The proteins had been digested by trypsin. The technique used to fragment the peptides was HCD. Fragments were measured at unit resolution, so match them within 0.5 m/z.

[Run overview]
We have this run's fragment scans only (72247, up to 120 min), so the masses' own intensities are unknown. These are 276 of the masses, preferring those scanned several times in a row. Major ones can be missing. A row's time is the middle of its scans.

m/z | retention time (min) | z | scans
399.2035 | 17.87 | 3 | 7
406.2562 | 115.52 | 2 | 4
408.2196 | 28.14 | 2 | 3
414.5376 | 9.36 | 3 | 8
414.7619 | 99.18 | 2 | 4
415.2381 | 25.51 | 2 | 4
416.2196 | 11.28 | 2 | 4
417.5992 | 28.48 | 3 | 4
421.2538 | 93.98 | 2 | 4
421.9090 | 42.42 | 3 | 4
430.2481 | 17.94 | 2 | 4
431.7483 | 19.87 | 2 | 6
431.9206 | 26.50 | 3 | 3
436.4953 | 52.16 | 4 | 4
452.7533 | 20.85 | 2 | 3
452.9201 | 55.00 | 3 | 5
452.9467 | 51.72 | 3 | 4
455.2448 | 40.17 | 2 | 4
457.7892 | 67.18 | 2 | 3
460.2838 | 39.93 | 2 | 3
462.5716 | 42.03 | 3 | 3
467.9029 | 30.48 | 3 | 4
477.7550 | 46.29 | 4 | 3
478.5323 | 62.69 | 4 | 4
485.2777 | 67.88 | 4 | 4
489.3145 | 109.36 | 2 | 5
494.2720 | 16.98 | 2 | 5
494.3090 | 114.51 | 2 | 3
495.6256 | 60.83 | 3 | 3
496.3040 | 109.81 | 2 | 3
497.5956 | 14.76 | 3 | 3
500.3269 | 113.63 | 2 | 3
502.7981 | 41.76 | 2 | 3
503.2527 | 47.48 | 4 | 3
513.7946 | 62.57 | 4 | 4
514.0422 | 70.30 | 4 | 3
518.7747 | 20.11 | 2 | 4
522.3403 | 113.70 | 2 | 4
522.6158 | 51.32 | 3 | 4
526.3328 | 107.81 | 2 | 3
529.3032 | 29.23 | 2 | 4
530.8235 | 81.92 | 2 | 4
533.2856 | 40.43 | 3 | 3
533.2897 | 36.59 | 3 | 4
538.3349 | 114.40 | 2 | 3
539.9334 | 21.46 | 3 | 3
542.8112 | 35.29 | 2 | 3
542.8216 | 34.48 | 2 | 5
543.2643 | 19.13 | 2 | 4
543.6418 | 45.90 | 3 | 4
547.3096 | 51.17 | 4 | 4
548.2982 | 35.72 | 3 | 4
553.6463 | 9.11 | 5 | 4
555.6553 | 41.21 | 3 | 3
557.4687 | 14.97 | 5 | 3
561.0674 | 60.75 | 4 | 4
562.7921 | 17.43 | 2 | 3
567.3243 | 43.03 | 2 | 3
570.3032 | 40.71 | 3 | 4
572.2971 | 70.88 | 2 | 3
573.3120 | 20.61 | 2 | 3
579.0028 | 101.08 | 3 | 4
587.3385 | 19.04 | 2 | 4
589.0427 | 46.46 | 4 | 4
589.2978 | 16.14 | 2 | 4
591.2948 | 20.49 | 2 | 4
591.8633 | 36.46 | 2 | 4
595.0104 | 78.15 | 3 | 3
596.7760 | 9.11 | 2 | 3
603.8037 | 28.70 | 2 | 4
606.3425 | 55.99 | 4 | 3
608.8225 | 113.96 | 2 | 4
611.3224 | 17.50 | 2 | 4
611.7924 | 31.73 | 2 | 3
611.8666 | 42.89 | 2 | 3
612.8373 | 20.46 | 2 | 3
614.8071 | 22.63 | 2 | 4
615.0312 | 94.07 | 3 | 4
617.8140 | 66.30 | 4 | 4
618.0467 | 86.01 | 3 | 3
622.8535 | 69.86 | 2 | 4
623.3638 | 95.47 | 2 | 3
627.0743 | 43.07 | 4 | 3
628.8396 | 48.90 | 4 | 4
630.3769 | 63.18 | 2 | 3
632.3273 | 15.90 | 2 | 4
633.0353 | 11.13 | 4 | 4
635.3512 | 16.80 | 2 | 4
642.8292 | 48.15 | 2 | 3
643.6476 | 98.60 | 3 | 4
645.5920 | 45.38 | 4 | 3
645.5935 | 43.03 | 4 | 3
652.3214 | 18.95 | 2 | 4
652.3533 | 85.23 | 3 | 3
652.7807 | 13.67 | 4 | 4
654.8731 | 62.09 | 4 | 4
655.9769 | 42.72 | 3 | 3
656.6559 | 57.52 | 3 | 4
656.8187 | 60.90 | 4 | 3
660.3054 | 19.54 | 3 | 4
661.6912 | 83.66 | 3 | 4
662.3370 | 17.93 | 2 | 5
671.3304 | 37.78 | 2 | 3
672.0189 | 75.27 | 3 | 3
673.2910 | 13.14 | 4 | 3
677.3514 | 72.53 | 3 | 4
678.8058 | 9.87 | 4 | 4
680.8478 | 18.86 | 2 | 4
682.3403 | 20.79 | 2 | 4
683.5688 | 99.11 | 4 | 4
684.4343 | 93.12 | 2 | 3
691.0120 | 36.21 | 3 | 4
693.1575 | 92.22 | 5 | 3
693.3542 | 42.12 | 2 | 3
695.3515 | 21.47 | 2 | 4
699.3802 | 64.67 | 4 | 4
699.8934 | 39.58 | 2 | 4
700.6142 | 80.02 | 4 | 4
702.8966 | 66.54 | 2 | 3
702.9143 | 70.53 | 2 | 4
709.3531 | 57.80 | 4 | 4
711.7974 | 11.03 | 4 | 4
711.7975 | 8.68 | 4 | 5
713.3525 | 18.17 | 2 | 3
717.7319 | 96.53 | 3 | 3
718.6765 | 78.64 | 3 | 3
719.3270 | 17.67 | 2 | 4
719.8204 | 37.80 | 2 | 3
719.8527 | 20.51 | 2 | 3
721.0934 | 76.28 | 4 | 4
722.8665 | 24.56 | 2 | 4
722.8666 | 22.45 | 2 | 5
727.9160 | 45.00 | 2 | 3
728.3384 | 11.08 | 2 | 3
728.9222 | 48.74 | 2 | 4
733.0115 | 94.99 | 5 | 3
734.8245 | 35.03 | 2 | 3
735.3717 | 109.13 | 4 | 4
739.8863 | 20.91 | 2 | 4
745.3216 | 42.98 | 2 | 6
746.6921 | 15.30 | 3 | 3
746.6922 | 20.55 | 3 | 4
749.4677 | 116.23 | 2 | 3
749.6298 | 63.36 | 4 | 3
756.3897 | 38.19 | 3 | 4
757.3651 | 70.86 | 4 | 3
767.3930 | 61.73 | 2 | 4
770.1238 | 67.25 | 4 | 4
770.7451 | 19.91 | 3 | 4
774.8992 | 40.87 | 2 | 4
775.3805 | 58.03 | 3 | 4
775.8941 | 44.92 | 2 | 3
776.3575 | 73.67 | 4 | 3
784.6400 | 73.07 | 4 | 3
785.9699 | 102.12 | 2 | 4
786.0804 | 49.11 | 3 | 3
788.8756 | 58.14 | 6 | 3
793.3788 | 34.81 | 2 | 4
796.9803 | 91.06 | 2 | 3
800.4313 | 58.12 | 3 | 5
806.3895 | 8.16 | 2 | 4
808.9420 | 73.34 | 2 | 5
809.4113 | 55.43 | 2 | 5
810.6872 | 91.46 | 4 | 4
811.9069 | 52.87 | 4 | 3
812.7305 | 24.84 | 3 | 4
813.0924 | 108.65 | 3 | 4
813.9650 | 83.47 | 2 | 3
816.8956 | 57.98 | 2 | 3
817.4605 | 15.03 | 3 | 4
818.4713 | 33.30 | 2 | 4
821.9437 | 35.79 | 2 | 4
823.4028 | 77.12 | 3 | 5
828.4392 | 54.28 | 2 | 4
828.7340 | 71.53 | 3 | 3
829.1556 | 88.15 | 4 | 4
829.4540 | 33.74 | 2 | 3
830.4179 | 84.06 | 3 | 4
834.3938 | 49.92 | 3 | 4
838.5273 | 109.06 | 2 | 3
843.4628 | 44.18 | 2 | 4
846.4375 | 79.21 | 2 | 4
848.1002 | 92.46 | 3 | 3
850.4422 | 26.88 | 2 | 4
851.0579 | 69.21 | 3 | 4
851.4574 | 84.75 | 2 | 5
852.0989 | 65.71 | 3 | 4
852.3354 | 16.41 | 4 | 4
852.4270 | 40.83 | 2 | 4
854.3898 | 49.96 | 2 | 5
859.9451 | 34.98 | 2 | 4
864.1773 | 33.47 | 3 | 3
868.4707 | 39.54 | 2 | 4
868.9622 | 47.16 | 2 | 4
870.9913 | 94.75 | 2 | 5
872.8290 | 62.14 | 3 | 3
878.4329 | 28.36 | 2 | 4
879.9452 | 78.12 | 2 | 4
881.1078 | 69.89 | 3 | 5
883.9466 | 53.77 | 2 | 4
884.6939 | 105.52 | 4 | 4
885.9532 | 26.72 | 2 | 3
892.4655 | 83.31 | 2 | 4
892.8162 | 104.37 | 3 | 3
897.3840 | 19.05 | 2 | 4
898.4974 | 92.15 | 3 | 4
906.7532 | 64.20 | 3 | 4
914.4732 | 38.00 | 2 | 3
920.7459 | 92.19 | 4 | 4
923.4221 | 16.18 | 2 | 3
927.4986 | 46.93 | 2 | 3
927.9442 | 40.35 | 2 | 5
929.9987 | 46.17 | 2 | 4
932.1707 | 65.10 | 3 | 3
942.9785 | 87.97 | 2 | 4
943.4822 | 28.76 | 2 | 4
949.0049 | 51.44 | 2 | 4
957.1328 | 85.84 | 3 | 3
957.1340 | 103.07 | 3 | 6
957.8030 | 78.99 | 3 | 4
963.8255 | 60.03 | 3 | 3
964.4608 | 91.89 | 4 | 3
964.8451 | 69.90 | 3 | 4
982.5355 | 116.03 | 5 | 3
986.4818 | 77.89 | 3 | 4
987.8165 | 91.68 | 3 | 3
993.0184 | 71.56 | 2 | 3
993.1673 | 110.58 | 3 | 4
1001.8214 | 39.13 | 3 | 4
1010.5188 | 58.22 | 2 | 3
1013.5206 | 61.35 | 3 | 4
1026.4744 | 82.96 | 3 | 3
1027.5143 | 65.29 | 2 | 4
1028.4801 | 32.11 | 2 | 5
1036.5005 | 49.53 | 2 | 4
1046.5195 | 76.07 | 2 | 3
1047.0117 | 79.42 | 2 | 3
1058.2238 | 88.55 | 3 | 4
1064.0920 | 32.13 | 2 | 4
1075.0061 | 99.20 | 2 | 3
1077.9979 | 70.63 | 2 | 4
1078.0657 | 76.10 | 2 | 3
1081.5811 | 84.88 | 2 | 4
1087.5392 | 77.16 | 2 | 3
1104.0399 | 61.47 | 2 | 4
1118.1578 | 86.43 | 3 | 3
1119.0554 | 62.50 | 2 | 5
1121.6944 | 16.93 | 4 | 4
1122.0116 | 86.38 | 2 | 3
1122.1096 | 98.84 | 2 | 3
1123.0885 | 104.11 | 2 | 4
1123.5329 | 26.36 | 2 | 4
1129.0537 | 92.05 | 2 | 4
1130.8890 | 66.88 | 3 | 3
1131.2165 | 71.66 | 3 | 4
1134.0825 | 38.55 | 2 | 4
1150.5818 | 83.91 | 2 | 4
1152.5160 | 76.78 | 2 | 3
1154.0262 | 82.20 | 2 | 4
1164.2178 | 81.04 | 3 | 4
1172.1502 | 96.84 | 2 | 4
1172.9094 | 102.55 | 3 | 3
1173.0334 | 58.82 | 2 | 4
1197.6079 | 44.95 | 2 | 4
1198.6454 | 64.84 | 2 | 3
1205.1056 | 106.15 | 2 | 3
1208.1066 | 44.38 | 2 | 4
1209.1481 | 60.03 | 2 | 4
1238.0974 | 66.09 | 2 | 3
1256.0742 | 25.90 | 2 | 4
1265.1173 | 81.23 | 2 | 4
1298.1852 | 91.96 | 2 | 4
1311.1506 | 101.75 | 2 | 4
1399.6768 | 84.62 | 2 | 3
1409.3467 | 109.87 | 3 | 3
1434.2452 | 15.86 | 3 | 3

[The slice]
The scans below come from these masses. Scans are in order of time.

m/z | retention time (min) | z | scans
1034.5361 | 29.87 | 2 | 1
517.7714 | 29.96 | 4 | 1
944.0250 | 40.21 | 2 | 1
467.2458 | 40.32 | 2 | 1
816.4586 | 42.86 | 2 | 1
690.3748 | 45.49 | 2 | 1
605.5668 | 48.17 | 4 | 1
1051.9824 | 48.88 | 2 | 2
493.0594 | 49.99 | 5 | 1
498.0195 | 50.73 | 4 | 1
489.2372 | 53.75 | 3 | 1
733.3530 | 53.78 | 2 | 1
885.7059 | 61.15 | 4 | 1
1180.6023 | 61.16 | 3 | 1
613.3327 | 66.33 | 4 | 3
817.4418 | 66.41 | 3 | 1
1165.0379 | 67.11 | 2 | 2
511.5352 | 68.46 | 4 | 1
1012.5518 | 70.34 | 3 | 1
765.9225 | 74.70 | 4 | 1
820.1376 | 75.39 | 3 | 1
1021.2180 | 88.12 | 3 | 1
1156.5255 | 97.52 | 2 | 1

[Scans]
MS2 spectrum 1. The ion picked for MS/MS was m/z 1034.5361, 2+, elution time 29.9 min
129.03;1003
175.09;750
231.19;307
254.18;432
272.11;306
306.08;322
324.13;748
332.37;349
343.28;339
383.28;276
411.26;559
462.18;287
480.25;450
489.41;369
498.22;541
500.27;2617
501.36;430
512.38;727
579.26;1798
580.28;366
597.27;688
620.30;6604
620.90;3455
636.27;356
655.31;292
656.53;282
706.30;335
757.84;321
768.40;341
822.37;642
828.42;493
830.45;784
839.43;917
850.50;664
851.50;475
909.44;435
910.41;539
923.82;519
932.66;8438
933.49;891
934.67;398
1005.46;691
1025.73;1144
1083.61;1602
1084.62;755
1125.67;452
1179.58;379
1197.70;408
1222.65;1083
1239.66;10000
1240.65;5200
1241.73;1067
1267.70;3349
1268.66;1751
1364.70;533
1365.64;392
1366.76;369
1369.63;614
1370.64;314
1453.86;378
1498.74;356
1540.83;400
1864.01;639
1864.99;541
Peak annotations: 332.37: y3 | 1125.67: y10 | 1240.65: y11 | 620.90: y11²⁺ | 1369.63: y12 | 272.11: b3 | 500.27: b5 | 828.42: b8 | 129.03: y1-H2O | 1222.65: y11-H2O | 254.18: b3-H2O | 343.28: a4 | 1025.73: precursor-H2O²⁺ | 501.36: b5 isotope | 1241.73: y11 isotope | 1370.64: y12 isotope
Proposed sequence: VTAVEAKEDGIYVTMEGKK [90%]

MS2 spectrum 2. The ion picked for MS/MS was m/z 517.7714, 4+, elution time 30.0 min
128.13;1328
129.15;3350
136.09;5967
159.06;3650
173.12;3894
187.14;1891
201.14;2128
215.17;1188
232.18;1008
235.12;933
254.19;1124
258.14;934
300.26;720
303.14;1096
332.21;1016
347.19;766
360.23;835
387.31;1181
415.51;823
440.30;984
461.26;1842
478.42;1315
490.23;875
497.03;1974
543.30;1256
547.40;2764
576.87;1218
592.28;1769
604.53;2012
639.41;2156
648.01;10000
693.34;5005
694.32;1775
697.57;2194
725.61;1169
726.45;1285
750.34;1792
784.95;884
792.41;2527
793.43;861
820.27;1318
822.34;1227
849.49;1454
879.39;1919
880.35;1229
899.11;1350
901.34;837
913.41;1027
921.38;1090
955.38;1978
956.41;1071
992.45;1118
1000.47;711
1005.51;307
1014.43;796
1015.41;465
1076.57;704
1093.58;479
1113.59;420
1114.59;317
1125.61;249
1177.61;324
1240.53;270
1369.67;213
The same neutral mass as scan 1, in a different charge state and at about the same time. Recurring here: scan 1's y3, y10, y11 and y12.
Peak annotations: 332.21: y3 | 461.26: y4 | 592.28: y5 | 693.34: y6 | 347.19: y6²⁺ | 792.41: y7 | 955.38: y8 | 478.42: y8²⁺ | 1125.61: y10 | 1240.53: y11 | 1369.67: y12 | 784.95: y14²⁺ | 849.49: y15²⁺ | 899.11: y16²⁺ | 201.14: b2 | 1000.47: b10 | 1113.59: b11 | 129.15: y1-H2O | 258.14: y2-NH3 | 254.19: b3-H2O | 173.12: a2 | 543.30: a6 | 136.09: imm. Y | 694.32: y6 isotope | 793.43: y7 isotope | 956.41: y8 isotope | 1114.59: b11 isotope
Proposed sequence: VTAVEAKEDGIYVTMEGKK [99%]

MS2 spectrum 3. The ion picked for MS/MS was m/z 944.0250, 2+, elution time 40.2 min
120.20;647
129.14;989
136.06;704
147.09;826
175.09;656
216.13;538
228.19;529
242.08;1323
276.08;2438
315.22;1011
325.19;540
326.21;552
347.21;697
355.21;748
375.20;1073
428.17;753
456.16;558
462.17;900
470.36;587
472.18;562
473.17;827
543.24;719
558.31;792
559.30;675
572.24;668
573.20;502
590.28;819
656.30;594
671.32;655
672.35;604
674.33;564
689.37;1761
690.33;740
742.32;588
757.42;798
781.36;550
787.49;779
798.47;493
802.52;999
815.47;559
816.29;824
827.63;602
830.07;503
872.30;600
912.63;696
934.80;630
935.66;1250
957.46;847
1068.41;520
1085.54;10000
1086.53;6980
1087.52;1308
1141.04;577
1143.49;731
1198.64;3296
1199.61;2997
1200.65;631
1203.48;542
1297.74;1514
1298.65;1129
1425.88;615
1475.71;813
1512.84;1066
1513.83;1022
Peak annotations: 147.09: y1 | 558.31: y5 | 787.49: y8 | 1085.54: y11 | 543.24: y11²⁺ | 1198.64: y12 | 1297.74: y13 | 1425.88: y14 | 1512.84: y15 | 276.08: b3 | 375.20: b4 | 462.17: b5 | 590.28: b6 | 689.37: b7 | 802.52: b8 | 242.08: y2-H2O | 572.24: b6-H2O | 671.32: b7-H2O | 347.21: a4 | 129.14: b2 or y1-H2O | 120.20: imm. F | 690.33: b7 isotope | 1086.53: y11 isotope | 1199.61: y12 isotope | 1298.65: y13 isotope | 1513.83: y15 isotope
Proposed sequence: GAFVSQVLPNSSAAK(ac)AGIK [85%]

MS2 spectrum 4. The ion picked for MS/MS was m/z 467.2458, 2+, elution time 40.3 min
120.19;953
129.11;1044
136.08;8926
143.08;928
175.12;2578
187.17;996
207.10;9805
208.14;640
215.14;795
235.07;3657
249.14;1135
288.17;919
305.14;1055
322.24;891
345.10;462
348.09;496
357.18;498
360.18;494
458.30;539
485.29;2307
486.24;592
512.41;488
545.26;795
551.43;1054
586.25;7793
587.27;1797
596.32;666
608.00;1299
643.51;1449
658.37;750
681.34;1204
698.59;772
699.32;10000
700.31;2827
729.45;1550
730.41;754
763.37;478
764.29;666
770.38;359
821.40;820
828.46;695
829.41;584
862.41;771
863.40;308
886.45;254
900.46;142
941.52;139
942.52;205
Peak annotations: 175.12: y1 | 322.24: y2 | 485.29: y3 | 586.25: y4 | 699.32: y5 | 862.41: y6 | 235.07: b2 | 348.09: b3 | 305.14: y2-NH3 | 681.34: y5-H2O | 207.10: a2 | 458.30: precursor-H2O²⁺ | 120.19: imm. F | 136.08: imm. Y | 486.24: y3 isotope | 587.27: y4 isotope | 700.31: y5 isotope | 863.40: y6 isotope
Proposed sequence: AYLTYFR [95%]

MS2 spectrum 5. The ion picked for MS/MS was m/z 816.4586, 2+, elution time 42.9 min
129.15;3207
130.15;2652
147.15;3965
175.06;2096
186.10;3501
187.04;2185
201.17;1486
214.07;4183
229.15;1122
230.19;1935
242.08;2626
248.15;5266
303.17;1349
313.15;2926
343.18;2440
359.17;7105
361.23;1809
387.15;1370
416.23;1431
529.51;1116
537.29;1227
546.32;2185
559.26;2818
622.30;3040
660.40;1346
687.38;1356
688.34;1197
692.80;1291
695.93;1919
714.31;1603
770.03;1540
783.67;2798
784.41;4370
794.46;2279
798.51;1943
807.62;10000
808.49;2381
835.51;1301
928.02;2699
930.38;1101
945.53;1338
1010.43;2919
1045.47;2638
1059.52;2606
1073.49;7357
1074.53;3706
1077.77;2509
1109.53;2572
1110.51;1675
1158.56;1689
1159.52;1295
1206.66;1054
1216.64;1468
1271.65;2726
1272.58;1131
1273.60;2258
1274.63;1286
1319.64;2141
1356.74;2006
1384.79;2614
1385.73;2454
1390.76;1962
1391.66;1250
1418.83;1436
Peak annotations: none
Proposed sequence: no confident match

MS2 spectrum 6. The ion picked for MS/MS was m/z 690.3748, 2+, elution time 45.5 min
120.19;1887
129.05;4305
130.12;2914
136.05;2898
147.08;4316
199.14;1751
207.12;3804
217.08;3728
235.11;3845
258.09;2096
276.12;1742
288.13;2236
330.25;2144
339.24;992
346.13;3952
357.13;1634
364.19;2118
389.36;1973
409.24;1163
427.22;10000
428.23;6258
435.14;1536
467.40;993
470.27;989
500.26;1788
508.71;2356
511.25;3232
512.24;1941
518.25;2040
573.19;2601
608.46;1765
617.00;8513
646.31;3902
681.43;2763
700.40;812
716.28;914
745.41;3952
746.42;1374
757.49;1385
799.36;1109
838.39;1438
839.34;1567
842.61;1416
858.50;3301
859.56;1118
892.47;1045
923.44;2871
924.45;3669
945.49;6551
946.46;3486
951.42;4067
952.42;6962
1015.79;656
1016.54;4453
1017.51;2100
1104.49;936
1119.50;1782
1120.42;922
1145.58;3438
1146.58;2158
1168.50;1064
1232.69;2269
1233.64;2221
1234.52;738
Peak annotations: 147.08: y1 | 276.12: y2 | 518.25: y4 | 646.31: y5 | 745.41: y6 | 858.50: y7 | 945.49: y8 | 1016.54: y9 | 508.71: y9²⁺ | 1145.58: y10 | 573.19: y10²⁺ | 1232.69: y11 | 617.00: y11²⁺ | 235.11: b2 | 364.19: b3 | 435.14: b4 | 1104.49: b10 | 129.05: y1-H2O | 258.09: y2-H2O | 500.26: y4-H2O | 217.08: b2-H2O | 346.13: b3-H2O | 716.28: b7-H2O | 207.12: a2 | 681.43: precursor-H2O²⁺ | 746.42: y6 isotope | 859.56: y7 isotope | 946.46: y8 isotope | 1017.51: y9 isotope | 1146.58: y10 isotope
Proposed sequence: FSEASLVKELEK [99%]

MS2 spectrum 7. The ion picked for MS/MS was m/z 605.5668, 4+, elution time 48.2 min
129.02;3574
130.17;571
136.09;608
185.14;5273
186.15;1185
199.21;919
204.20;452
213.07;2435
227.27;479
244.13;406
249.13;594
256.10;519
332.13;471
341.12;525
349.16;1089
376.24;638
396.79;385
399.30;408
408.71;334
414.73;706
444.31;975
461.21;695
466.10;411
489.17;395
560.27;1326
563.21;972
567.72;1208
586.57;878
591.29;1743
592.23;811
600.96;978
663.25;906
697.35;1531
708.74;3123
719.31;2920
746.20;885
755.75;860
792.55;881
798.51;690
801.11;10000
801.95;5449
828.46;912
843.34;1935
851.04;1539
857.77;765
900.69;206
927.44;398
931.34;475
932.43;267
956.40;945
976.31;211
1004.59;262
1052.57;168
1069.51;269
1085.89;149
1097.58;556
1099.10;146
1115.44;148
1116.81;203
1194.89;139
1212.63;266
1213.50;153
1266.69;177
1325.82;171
Peak annotations: 204.20: y2 | 332.13: y3 | 461.21: y4 | 560.27: y5 | 697.35: y6 | 349.16: y6²⁺ | 828.46: y7 | 414.73: y7²⁺ | 927.44: y8 | 1097.58: y10 | 1212.63: y11 | 1325.82: y12 | 663.25: y12²⁺ | 851.04: y15²⁺ | 567.72: y15³⁺ | 591.29: b5 | 719.31: b6 | 408.71: b7²⁺ | 931.34: b8 | 798.51: b7-H2O | 244.13: a2 | 563.21: a5 | 129.02: a1 or y1-H2O | 444.31: b4 or y4-NH3 | 600.96: precursor-H2O⁴⁺ | 136.09: imm. Y | 592.23: b5 isotope | 932.43: b8 isotope | 1213.50: y11 isotope
Proposed sequence: RDATFKPDYLDGLVMHVEKGK [99%]

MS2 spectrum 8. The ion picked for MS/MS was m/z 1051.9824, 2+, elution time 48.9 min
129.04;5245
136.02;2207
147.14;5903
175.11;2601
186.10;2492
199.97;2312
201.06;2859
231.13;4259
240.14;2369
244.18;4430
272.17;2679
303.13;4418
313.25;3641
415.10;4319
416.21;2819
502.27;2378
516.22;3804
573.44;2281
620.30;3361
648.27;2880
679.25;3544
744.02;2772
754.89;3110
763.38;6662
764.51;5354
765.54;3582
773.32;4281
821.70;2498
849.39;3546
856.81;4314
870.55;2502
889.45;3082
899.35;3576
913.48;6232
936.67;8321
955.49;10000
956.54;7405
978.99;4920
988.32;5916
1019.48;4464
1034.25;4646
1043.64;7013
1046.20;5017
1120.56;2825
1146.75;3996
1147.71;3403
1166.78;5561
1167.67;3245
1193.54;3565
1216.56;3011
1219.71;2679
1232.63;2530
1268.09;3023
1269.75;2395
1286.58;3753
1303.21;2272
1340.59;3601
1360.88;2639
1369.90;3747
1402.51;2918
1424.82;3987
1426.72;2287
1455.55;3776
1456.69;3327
Peak annotations: 147.14: y1 | 415.10: y3 | 516.22: y4 | 679.25: y5 | 849.39: y7 | 1193.54: y11 | 1340.59: y12 | 1455.55: y13 | 889.45: y16²⁺ | 648.27: b6 | 763.38: b7 | 1424.82: b14 | 129.04: y1-H2O | 136.02: imm. Y | 1456.69: y13 isotope
Proposed sequence: (pyro)-QTLGQHDFSAGEGLYTHMK [99%]

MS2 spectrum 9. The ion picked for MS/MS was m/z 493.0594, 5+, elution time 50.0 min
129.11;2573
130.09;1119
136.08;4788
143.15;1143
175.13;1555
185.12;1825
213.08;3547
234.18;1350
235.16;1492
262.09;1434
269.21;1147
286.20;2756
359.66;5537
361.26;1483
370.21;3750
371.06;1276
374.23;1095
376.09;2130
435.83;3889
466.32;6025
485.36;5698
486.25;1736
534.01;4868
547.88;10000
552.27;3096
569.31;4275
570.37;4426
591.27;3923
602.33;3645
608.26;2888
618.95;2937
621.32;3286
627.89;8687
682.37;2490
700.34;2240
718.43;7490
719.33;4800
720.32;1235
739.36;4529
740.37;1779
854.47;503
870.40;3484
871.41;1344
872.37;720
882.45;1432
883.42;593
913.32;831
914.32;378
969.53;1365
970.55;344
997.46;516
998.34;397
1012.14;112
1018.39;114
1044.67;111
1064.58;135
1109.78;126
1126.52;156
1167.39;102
Compared with scan 7, this peptide measures about 42.02 Da heavier. Shared peaks include that scan's b5. Shifted by that mass, divided by the ion's charge: scan 7's y3 to 374.23, y5 to 602.33, y6 to 739.36, y6²⁺ to 370.21, y7 to 870.40.
Peak annotations: 374.23: y3 | 602.33: y5 | 739.36: y6 | 370.21: y6²⁺ | 870.40: y7 | 969.53: y8 | 485.36: y8²⁺ | 570.37: y10²⁺ | 627.89: y11²⁺ | 591.27: b5 | 466.32: b8²⁺ | 547.88: b9²⁺ | 913.32: b8-H2O | 129.11: a1 or y1-H2O | 136.08: imm. Y | 740.37: y6 isotope | 871.41: y7 isotope | 970.55: y8 isotope
Proposed sequence: RDATFKPDYLDGLVMHVEK(ac)GK [80%]; else RDATFKPDYLDGLVMHVEKGK(ac) [5%]
The peaks do not settle the modification site.

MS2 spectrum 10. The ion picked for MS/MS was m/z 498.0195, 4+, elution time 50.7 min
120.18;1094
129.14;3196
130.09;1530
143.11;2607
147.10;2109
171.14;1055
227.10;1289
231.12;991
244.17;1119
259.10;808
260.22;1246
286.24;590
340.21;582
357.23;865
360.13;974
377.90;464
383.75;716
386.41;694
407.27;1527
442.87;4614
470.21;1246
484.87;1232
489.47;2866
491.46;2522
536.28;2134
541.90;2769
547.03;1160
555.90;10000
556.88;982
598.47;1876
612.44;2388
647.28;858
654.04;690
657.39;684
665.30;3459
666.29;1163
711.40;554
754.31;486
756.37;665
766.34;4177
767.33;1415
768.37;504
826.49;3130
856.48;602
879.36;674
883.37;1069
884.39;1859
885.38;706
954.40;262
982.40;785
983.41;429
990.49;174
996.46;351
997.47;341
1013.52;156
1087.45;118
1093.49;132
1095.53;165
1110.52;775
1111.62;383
Peak annotations: 147.10: y1 | 260.22: y2 | 407.27: y3 | 536.28: y4 | 665.30: y5 | 766.34: y6 | 383.75: y6²⁺ | 879.36: y7 | 357.23: b3 | 386.41: b6²⁺ | 884.39: b7 | 442.87: b7²⁺ | 491.46: b8²⁺ | 1110.52: b9 | 555.90: b9²⁺ | 612.44: b10²⁺ | 129.14: y1-H2O | 647.28: y5-H2O | 340.21: b3-NH3 | 754.31: b6-NH3 | 1093.49: b9-NH3 | 654.04: b11-H2O²⁺ | 120.18: imm. F | 666.29: y5 isotope | 767.33: y6 isotope | 885.38: b7 isotope | 1111.62: b9 isotope
Proposed sequence: KVEERELPELTEEFIK [99%]

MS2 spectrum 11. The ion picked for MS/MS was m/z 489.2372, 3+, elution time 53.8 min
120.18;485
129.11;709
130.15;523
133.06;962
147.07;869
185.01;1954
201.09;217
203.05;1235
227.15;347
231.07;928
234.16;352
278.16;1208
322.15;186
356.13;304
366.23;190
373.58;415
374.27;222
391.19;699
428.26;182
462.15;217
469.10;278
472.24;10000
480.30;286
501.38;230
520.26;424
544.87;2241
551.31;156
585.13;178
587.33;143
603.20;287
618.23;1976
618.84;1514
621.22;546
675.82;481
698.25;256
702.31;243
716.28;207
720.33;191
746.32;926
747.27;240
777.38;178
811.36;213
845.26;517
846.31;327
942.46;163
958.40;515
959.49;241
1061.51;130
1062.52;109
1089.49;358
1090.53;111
Peak annotations: 147.07: y1 | 278.16: y2 | 391.19: y3 | 520.26: y4 | 746.32: y6 | 373.58: y6²⁺ | 845.26: y7 | 501.38: y8²⁺ | 544.87: y9²⁺ | 618.23: y10²⁺ | 675.82: y11²⁺ | 231.07: b2 | 621.22: b5 | 720.33: b6 | 129.11: y1-H2O | 603.20: b5-H2O | 702.31: b6-H2O | 203.05: a2 | 120.18: imm. F | 747.27: y6 isotope | 846.31: y7 isotope
Proposed sequence: DDFSRVPEELMK [99%]

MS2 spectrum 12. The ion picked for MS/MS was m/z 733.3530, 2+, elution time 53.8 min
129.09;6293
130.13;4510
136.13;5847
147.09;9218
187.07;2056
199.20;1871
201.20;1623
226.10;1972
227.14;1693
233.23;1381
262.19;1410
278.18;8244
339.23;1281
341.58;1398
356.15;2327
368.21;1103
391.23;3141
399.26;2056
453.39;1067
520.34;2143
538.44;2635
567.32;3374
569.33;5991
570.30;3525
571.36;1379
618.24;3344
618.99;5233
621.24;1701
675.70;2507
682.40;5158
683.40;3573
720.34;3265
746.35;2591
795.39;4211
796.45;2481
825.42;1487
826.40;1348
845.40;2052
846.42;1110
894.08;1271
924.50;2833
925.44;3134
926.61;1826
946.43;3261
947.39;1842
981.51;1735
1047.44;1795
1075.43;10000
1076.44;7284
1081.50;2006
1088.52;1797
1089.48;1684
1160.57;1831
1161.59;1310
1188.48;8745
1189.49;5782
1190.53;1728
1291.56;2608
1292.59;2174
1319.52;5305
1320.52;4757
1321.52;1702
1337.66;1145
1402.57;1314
The same neutral mass as scan 11, at another charge and at about the same time. Shared peaks include that scan's b6, y1, y2, y3, y4, y6, y7 and y10²⁺.
Peak annotations: 147.09: y1 | 278.18: y2 | 391.23: y3 | 520.34: y4 | 746.35: y6 | 845.40: y7 | 1088.52: y9 | 618.24: y10²⁺ | 621.24: b5 | 720.34: b6 | 946.43: b8 | 1075.43: b9 | 538.44: b9²⁺ | 1188.48: b10 | 1319.52: b11 | 129.09: y1-H2O | 1047.44: a9 | 1160.57: a10 | 1291.56: a11 | 846.42: y7 isotope | 947.39: b8 isotope | 1076.44: b9 isotope | 1189.49: b10 isotope | 1320.52: b11 isotope
Proposed sequence: DDFSRVPEELMK [99%]

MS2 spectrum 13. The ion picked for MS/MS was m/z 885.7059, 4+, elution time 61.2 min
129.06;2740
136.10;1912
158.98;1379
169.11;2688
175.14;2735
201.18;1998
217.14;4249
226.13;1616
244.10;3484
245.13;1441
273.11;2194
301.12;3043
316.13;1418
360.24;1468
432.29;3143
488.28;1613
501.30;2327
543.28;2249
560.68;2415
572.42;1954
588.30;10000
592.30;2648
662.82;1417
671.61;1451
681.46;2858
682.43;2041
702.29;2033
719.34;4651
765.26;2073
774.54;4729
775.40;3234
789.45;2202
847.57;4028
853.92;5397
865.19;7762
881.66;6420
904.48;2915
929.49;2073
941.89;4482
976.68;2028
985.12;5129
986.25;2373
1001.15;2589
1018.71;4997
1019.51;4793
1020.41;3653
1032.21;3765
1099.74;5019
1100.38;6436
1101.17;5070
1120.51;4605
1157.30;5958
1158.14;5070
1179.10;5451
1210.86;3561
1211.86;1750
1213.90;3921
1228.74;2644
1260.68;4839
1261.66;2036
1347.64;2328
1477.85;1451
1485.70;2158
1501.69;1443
Peak annotations: 175.14: y1 | 432.29: y4 | 588.30: y6 | 719.34: y7 | 1019.51: y10 | 1120.51: y11 | 560.68: y11²⁺ | 1100.38: y20²⁺ | 1157.30: y21²⁺ | 1213.90: y22²⁺ | 904.48: y25³⁺ | 488.28: b4 | 501.30: b9²⁺ | 774.54: b20³⁺ | 1210.86: b21²⁺ | 1347.64: b24²⁺ | 702.29: y7-NH3 | 217.14: a2 | 360.24: y7²⁺ or b3 | 985.12: b26³⁺ or y27³⁺ | 1032.21: b18²⁺ or y19²⁺ | 1020.41: y10 isotope
Proposed sequence: LMDKVENGNIILHTNRTLEEVTGDQMGVTGVR [99%]

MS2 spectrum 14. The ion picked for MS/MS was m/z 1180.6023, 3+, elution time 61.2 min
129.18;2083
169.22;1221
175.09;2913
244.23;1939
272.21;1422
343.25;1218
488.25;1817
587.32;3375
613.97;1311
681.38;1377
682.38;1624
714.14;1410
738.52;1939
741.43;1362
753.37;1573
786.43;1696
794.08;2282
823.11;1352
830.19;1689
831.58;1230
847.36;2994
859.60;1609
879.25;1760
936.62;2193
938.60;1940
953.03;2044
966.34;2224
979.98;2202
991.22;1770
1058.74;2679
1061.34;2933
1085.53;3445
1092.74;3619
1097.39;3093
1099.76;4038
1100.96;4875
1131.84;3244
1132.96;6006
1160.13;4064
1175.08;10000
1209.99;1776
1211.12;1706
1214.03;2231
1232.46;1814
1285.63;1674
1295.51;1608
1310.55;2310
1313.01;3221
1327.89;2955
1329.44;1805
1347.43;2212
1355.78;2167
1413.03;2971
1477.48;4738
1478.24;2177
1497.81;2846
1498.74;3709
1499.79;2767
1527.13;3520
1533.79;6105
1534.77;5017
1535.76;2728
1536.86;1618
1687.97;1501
The same neutral mass as scan 13, at another charge and at about the same time. Shared peaks include scan 13's b4, b24²⁺, y1 and y22²⁺.
Peak annotations: 175.09: y1 | 847.36: y8 | 1100.96: y20²⁺ | 1214.03: y22²⁺ | 1355.78: y25²⁺ | 1413.03: y26²⁺ | 1527.13: y28²⁺ | 488.25: b4 | 587.32: b5 | 830.19: b7 | 1347.43: b24²⁺ | 1097.39: b10-NH3 | 1477.48: y14 or y27²⁺
Proposed sequence: LMDKVENGNIILHTNRTLEEVTGDQMGVTGVR [90%]

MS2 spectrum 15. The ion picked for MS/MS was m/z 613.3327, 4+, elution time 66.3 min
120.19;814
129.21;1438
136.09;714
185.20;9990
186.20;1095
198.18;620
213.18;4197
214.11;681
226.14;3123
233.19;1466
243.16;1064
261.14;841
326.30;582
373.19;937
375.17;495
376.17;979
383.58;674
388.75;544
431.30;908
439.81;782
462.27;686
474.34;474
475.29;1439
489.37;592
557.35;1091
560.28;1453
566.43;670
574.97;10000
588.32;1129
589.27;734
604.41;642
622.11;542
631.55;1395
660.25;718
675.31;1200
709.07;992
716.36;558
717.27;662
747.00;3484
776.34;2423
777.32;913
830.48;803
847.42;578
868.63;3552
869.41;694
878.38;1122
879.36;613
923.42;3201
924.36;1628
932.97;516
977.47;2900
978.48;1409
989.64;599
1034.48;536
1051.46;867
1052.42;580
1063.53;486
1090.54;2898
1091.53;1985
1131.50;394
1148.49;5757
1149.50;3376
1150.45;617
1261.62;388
Peak annotations: 431.30: y4 | 560.28: y5 | 675.31: y6 | 776.34: y7 | 388.75: y7²⁺ | 923.42: y8 | 462.27: y8²⁺ | 1051.46: y9 | 1148.49: y10 | 574.97: y10²⁺ | 1261.62: y11 | 631.55: y11²⁺ | 868.63: y15²⁺ | 932.97: y16²⁺ | 989.64: y17²⁺ | 1063.53: y18²⁺ | 709.07: y18³⁺ | 747.00: y19³⁺ | 213.18: b2 | 326.30: b3 | 1090.54: b9 | 1034.48: y9-NH3 | 1131.50: y10-NH3 | 185.20: a2 | 120.19: imm. F | 136.09: imm. Y | 777.32: y7 isotope | 924.36: y8 isotope | 1052.42: y9 isotope | 1091.53: b9 isotope | 1149.50: y10 isotope
Proposed sequence: VILFNKPYDVLPQFTDEAGRK [99%]

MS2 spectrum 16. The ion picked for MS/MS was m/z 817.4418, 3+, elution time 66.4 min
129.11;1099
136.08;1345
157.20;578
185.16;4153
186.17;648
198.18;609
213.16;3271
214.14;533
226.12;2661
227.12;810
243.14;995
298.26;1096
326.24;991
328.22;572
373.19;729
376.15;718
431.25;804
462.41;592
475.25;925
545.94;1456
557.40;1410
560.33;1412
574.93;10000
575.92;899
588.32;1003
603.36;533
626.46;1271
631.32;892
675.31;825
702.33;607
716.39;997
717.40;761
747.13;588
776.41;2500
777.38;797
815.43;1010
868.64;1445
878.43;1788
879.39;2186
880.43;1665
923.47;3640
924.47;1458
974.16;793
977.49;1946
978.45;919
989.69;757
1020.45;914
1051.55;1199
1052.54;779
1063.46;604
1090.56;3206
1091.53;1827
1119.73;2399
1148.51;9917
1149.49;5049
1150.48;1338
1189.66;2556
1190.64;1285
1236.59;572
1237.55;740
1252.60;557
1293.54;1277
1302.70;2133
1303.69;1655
Same neutral mass as scan 15, in a different charge state and at about the same time. Recurring here: that scan's y8, y8²⁺, y9, y10, y10²⁺, y11²⁺, y15²⁺ and y17²⁺.
Peak annotations: 431.25: y4 | 560.33: y5 | 675.31: y6 | 776.41: y7 | 923.47: y8 | 462.41: y8²⁺ | 1051.55: y9 | 1148.51: y10 | 574.93: y10²⁺ | 631.32: y11²⁺ | 868.64: y15²⁺ | 989.69: y17²⁺ | 1119.73: y19²⁺ | 213.16: b2 | 326.24: b3 | 1090.56: b9 | 545.94: b9²⁺ | 1189.66: b10 | 1302.70: b11 | 129.11: y1-H2O | 185.16: a2 | 298.26: a3 | 136.08: imm. Y | 777.38: y7 isotope | 924.47: y8 isotope | 1052.54: y9 isotope | 1091.53: b9 isotope | 1149.49: y10 isotope | 1190.64: b10 isotope | 1303.69: b11 isotope
Proposed sequence: VILFNKPYDVLPQFTDEAGRK [99%]

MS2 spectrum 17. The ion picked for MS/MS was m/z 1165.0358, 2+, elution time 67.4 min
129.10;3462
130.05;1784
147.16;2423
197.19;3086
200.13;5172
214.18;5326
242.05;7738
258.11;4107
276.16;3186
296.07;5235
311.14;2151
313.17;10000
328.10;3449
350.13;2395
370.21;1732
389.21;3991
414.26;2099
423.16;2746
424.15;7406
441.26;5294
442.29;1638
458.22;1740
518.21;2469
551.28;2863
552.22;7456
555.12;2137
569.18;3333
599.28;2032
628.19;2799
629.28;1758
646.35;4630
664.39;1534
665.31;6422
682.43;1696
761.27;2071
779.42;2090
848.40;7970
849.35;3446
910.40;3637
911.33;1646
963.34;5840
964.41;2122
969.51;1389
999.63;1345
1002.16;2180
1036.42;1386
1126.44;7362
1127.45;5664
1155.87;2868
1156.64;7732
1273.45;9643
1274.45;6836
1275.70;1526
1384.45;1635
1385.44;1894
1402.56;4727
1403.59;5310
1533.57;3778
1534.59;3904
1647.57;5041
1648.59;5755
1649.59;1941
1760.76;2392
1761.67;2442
Peak annotations: 147.16: y1 | 276.16: y2 | 389.21: y3 | 518.21: y4 | 646.35: y5 | 761.27: y6 | 848.40: y7 | 963.34: y8 | 1126.44: y9 | 1273.45: y10 | 1402.56: y11 | 1533.57: y12 | 1647.57: y13 | 1760.76: y14 | 242.05: b2 | 313.17: b3 | 441.26: b4 | 569.18: b5 | 682.43: b6 | 129.10: y1-H2O | 258.11: y2-H2O | 1384.45: y11-H2O | 1385.44: y11-NH3 | 296.07: b3-NH3 | 423.16: b4-H2O | 424.15: b4-NH3 | 551.28: b5-H2O | 552.22: b5-NH3 | 664.39: b6-H2O | 665.31: b6-NH3 | 779.42: b7-NH3 | 910.40: b8-NH3 | 214.18: a2 | 628.19: y5-H2O or y10-H2O²⁺ | 1155.87: precursor-H2O²⁺ | 442.29: b4 isotope | 849.35: y7 isotope | 911.33: b8-NH3 isotope | 964.41: y8 isotope | 1127.45: y9 isotope | 1274.45: y10 isotope | 1534.59: y12 isotope | 1648.59: y13 isotope | 1761.67: y14 isotope
Proposed sequence: QLAQQLNMEFYDSDQEIEK [99%]

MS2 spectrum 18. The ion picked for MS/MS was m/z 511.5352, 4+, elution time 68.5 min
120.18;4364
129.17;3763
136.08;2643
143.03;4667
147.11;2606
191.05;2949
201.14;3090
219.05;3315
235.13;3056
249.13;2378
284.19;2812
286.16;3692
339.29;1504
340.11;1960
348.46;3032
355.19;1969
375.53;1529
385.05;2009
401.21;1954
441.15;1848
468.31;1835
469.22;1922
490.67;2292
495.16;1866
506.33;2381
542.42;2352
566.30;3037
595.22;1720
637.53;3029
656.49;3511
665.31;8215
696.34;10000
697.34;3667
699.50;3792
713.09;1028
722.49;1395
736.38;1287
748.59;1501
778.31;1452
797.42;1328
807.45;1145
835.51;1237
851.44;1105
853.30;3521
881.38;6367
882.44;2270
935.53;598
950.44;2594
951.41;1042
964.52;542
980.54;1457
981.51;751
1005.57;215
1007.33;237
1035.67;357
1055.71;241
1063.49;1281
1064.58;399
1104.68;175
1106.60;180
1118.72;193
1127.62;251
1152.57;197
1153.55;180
Peak annotations: 147.11: y1 | 284.19: y2 | 143.03: y2²⁺ | 355.19: y3 | 468.31: y4 | 696.34: y6 | 881.38: y8 | 441.15: y8²⁺ | 980.54: y9 | 490.67: y9²⁺ | 665.31: b6 | 778.31: b7 | 835.51: b8 | 950.44: b9 | 1063.49: b10 | 566.30: a5 | 807.45: a8 or y7-NH3 | 120.18: imm. F | 697.34: y6 isotope | 882.44: y8 isotope | 951.41: b9 isotope | 981.51: y9 isotope | 1064.58: b10 isotope
Proposed sequence: VPHIFAIGDIVGQPMLAHK [99%]

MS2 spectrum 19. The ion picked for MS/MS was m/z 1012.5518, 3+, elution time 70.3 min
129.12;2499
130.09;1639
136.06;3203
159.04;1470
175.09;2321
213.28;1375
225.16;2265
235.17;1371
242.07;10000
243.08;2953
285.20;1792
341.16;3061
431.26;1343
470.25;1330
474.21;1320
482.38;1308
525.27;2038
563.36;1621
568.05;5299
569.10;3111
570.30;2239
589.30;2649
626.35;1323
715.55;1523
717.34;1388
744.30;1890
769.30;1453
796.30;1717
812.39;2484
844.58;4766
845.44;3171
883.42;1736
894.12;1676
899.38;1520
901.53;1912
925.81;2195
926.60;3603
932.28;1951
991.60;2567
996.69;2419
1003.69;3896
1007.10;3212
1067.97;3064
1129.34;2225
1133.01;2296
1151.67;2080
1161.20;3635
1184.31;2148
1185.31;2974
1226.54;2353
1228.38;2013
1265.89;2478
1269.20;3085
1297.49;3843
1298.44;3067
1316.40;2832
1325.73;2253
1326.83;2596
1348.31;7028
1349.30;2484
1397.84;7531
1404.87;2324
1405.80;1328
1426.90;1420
Peak annotations: none
Proposed sequence: unknown

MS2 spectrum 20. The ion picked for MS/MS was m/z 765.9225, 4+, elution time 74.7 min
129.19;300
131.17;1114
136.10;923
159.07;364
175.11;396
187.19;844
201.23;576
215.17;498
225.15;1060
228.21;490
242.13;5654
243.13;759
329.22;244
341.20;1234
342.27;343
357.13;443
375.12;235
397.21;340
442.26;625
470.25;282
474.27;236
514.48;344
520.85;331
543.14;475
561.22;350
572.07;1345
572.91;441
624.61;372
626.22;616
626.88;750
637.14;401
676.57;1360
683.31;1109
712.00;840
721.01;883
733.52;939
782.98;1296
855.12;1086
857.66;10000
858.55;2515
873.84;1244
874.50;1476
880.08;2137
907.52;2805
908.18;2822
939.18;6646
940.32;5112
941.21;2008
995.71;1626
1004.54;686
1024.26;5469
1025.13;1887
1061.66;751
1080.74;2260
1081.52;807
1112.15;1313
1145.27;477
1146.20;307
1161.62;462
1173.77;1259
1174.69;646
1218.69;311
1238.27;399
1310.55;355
Peak annotations: none
Proposed sequence: unidentified

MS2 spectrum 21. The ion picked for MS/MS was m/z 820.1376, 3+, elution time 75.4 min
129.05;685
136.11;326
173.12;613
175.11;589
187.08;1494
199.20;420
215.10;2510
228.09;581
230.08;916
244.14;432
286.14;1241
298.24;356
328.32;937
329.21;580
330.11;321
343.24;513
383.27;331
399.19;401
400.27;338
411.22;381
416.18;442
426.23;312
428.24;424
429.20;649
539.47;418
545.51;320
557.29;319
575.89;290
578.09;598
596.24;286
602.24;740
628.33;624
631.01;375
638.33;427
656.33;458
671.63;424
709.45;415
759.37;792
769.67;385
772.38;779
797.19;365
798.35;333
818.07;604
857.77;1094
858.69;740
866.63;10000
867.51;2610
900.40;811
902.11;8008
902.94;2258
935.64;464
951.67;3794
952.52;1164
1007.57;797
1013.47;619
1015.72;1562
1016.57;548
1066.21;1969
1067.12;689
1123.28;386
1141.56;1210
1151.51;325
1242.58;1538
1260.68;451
Peak annotations: 175.11: y1 | 759.37: y6 | 769.67: y14²⁺ | 818.07: y15²⁺ | 866.63: y16²⁺ | 902.11: y17²⁺ | 951.67: y18²⁺ | 1015.72: y19²⁺ | 1066.21: y20²⁺ | 215.10: b2 | 328.32: b3 | 429.20: b4 | 557.29: b5 | 656.33: b6 | 900.40: b18²⁺ | 935.64: b19²⁺ | 411.22: b4-H2O | 638.33: b6-H2O | 709.45: b7-H2O | 187.08: a2 | 857.77: y16-H2O²⁺ or y16-NH3²⁺
Proposed sequence: TLLTQVAPPGVTAHVVDVAK(ac)MIR [70%]

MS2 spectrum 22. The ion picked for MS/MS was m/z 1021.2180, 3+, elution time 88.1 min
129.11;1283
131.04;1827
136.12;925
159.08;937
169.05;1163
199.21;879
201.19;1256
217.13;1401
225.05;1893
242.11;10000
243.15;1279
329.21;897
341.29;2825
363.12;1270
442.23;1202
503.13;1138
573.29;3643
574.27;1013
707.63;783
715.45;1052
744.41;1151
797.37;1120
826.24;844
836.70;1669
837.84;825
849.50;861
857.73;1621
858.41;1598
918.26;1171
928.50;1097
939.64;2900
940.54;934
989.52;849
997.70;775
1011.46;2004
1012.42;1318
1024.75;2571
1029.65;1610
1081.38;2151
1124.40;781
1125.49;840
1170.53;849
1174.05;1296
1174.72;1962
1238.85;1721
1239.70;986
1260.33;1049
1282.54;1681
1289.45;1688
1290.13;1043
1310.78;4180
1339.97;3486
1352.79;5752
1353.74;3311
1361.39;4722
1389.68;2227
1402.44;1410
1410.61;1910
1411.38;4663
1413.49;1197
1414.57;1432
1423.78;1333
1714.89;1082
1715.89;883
Peak annotations: 573.29: y5 | 744.41: y6 | 928.50: y8 | 1029.65: y9 | 1352.79: y12 | 1423.78: y13 | 1714.89: y16 | 858.41: y16²⁺ | 939.64: y17²⁺ | 1024.75: y19²⁺ | 1081.38: y20²⁺ | 1174.05: y22²⁺ | 1238.85: y23²⁺ | 826.24: y23³⁺ | 1282.54: y24²⁺ | 1310.78: y25²⁺ | 1361.39: y26²⁺ | 1410.61: y27²⁺ | 242.11: b2 | 341.29: b3 | 442.23: b4 | 715.45: b7 | 225.05: b2-NH3 | 997.70: b10-NH3 | 136.12: imm. Y | 574.27: y5 isotope | 1353.74: y12 isotope | 1715.89: y16 isotope
Proposed sequence: IQVTGSEGELGIYPGHAPLLTAIK(carb)PGMIR [85%]

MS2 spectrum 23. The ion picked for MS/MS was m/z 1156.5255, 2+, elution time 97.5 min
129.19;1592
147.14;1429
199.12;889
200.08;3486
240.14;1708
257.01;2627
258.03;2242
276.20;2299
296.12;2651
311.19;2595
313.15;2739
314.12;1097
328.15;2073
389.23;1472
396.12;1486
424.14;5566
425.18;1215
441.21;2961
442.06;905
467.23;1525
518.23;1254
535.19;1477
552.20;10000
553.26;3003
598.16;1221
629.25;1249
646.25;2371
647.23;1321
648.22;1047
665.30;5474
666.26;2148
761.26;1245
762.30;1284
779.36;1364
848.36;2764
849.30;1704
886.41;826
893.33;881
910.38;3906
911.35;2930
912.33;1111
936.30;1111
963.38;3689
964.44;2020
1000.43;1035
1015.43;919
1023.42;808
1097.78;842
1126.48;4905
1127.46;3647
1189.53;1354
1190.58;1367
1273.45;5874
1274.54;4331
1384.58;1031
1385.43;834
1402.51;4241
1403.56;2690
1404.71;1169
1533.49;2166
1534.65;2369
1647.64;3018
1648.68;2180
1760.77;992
Relative to scan 17, the neutral mass is about 17.02 Da lighter. Recurring here: that scan's y7, y8, y9, y10, y11, y12, y13 and y14. Moved by the same mass: scan 17's b3 to 296.12, b4 to 424.14, b5 to 552.20, b6 to 665.30.
Peak annotations: 147.14: y1 | 276.20: y2 | 389.23: y3 | 518.23: y4 | 646.25: y5 | 848.36: y7 | 963.38: y8 | 1126.48: y9 | 1273.45: y10 | 1402.51: y11 | 1533.49: y12 | 1647.64: y13 | 1760.77: y14 | 296.12: b3 | 424.14: b4 | 552.20: b5 | 665.30: b6 | 779.36: b7 | 910.38: b8 | 629.25: y5-NH3 | 1384.58: y11-H2O | 535.19: b5-NH3 | 762.30: b7-NH3 | 893.33: b8-NH3 | 1534.65: b13-NH3 | 396.12: a4 | 761.26: y6 or b7-H2O | 425.18: b4 isotope | 553.26: b5 isotope | 666.26: b6 isotope | 849.30: y7 isotope | 911.35: b8 isotope | 964.44: y8 isotope | 1127.46: y9 isotope | 1274.54: y10 isotope | 1385.43: y11-H2O isotope | 1403.56: y11 isotope
Proposed sequence: (pyro)-QLAQQLNMEFYDSDQEIEK [99%]

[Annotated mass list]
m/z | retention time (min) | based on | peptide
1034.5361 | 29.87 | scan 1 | VTAVEAKEDGIYVTMEGKK
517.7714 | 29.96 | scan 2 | VTAVEAKEDGIYVTMEGKK
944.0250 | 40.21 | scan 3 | GAFVSQVLPNSSAAK(ac)AGIK
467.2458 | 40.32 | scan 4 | AYLTYFR
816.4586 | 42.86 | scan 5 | unlabelled
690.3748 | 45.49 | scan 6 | FSEASLVKELEK
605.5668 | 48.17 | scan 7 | RDATFKPDYLDGLVMHVEKGK
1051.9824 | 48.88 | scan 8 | (pyro)-QTLGQHDFSAGEGLYTHMK
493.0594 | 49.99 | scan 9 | RDATFKPDYLDGLVMHVEK(ac)GK (site uncertain)
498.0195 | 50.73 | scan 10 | KVEERELPELTEEFIK
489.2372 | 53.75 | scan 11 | DDFSRVPEELMK
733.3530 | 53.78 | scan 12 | DDFSRVPEELMK
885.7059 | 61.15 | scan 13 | LMDKVENGNIILHTNRTLEEVTGDQMGVTGVR
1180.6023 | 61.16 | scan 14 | LMDKVENGNIILHTNRTLEEVTGDQMGVTGVR
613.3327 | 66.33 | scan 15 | VILFNKPYDVLPQFTDEAGRK
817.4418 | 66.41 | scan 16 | VILFNKPYDVLPQFTDEAGRK
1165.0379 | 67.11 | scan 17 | QLAQQLNMEFYDSDQEIEK
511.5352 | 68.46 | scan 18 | VPHIFAIGDIVGQPMLAHK
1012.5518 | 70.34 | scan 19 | unlabelled
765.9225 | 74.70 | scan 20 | unlabelled
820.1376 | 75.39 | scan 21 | TLLTQVAPPGVTAHVVDVAK(ac)MIR (uncertain)
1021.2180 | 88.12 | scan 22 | IQVTGSEGELGIYPGHAPLLTAIK(carb)PGMIR
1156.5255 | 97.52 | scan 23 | (pyro)-QLAQQLNMEFYDSDQEIEK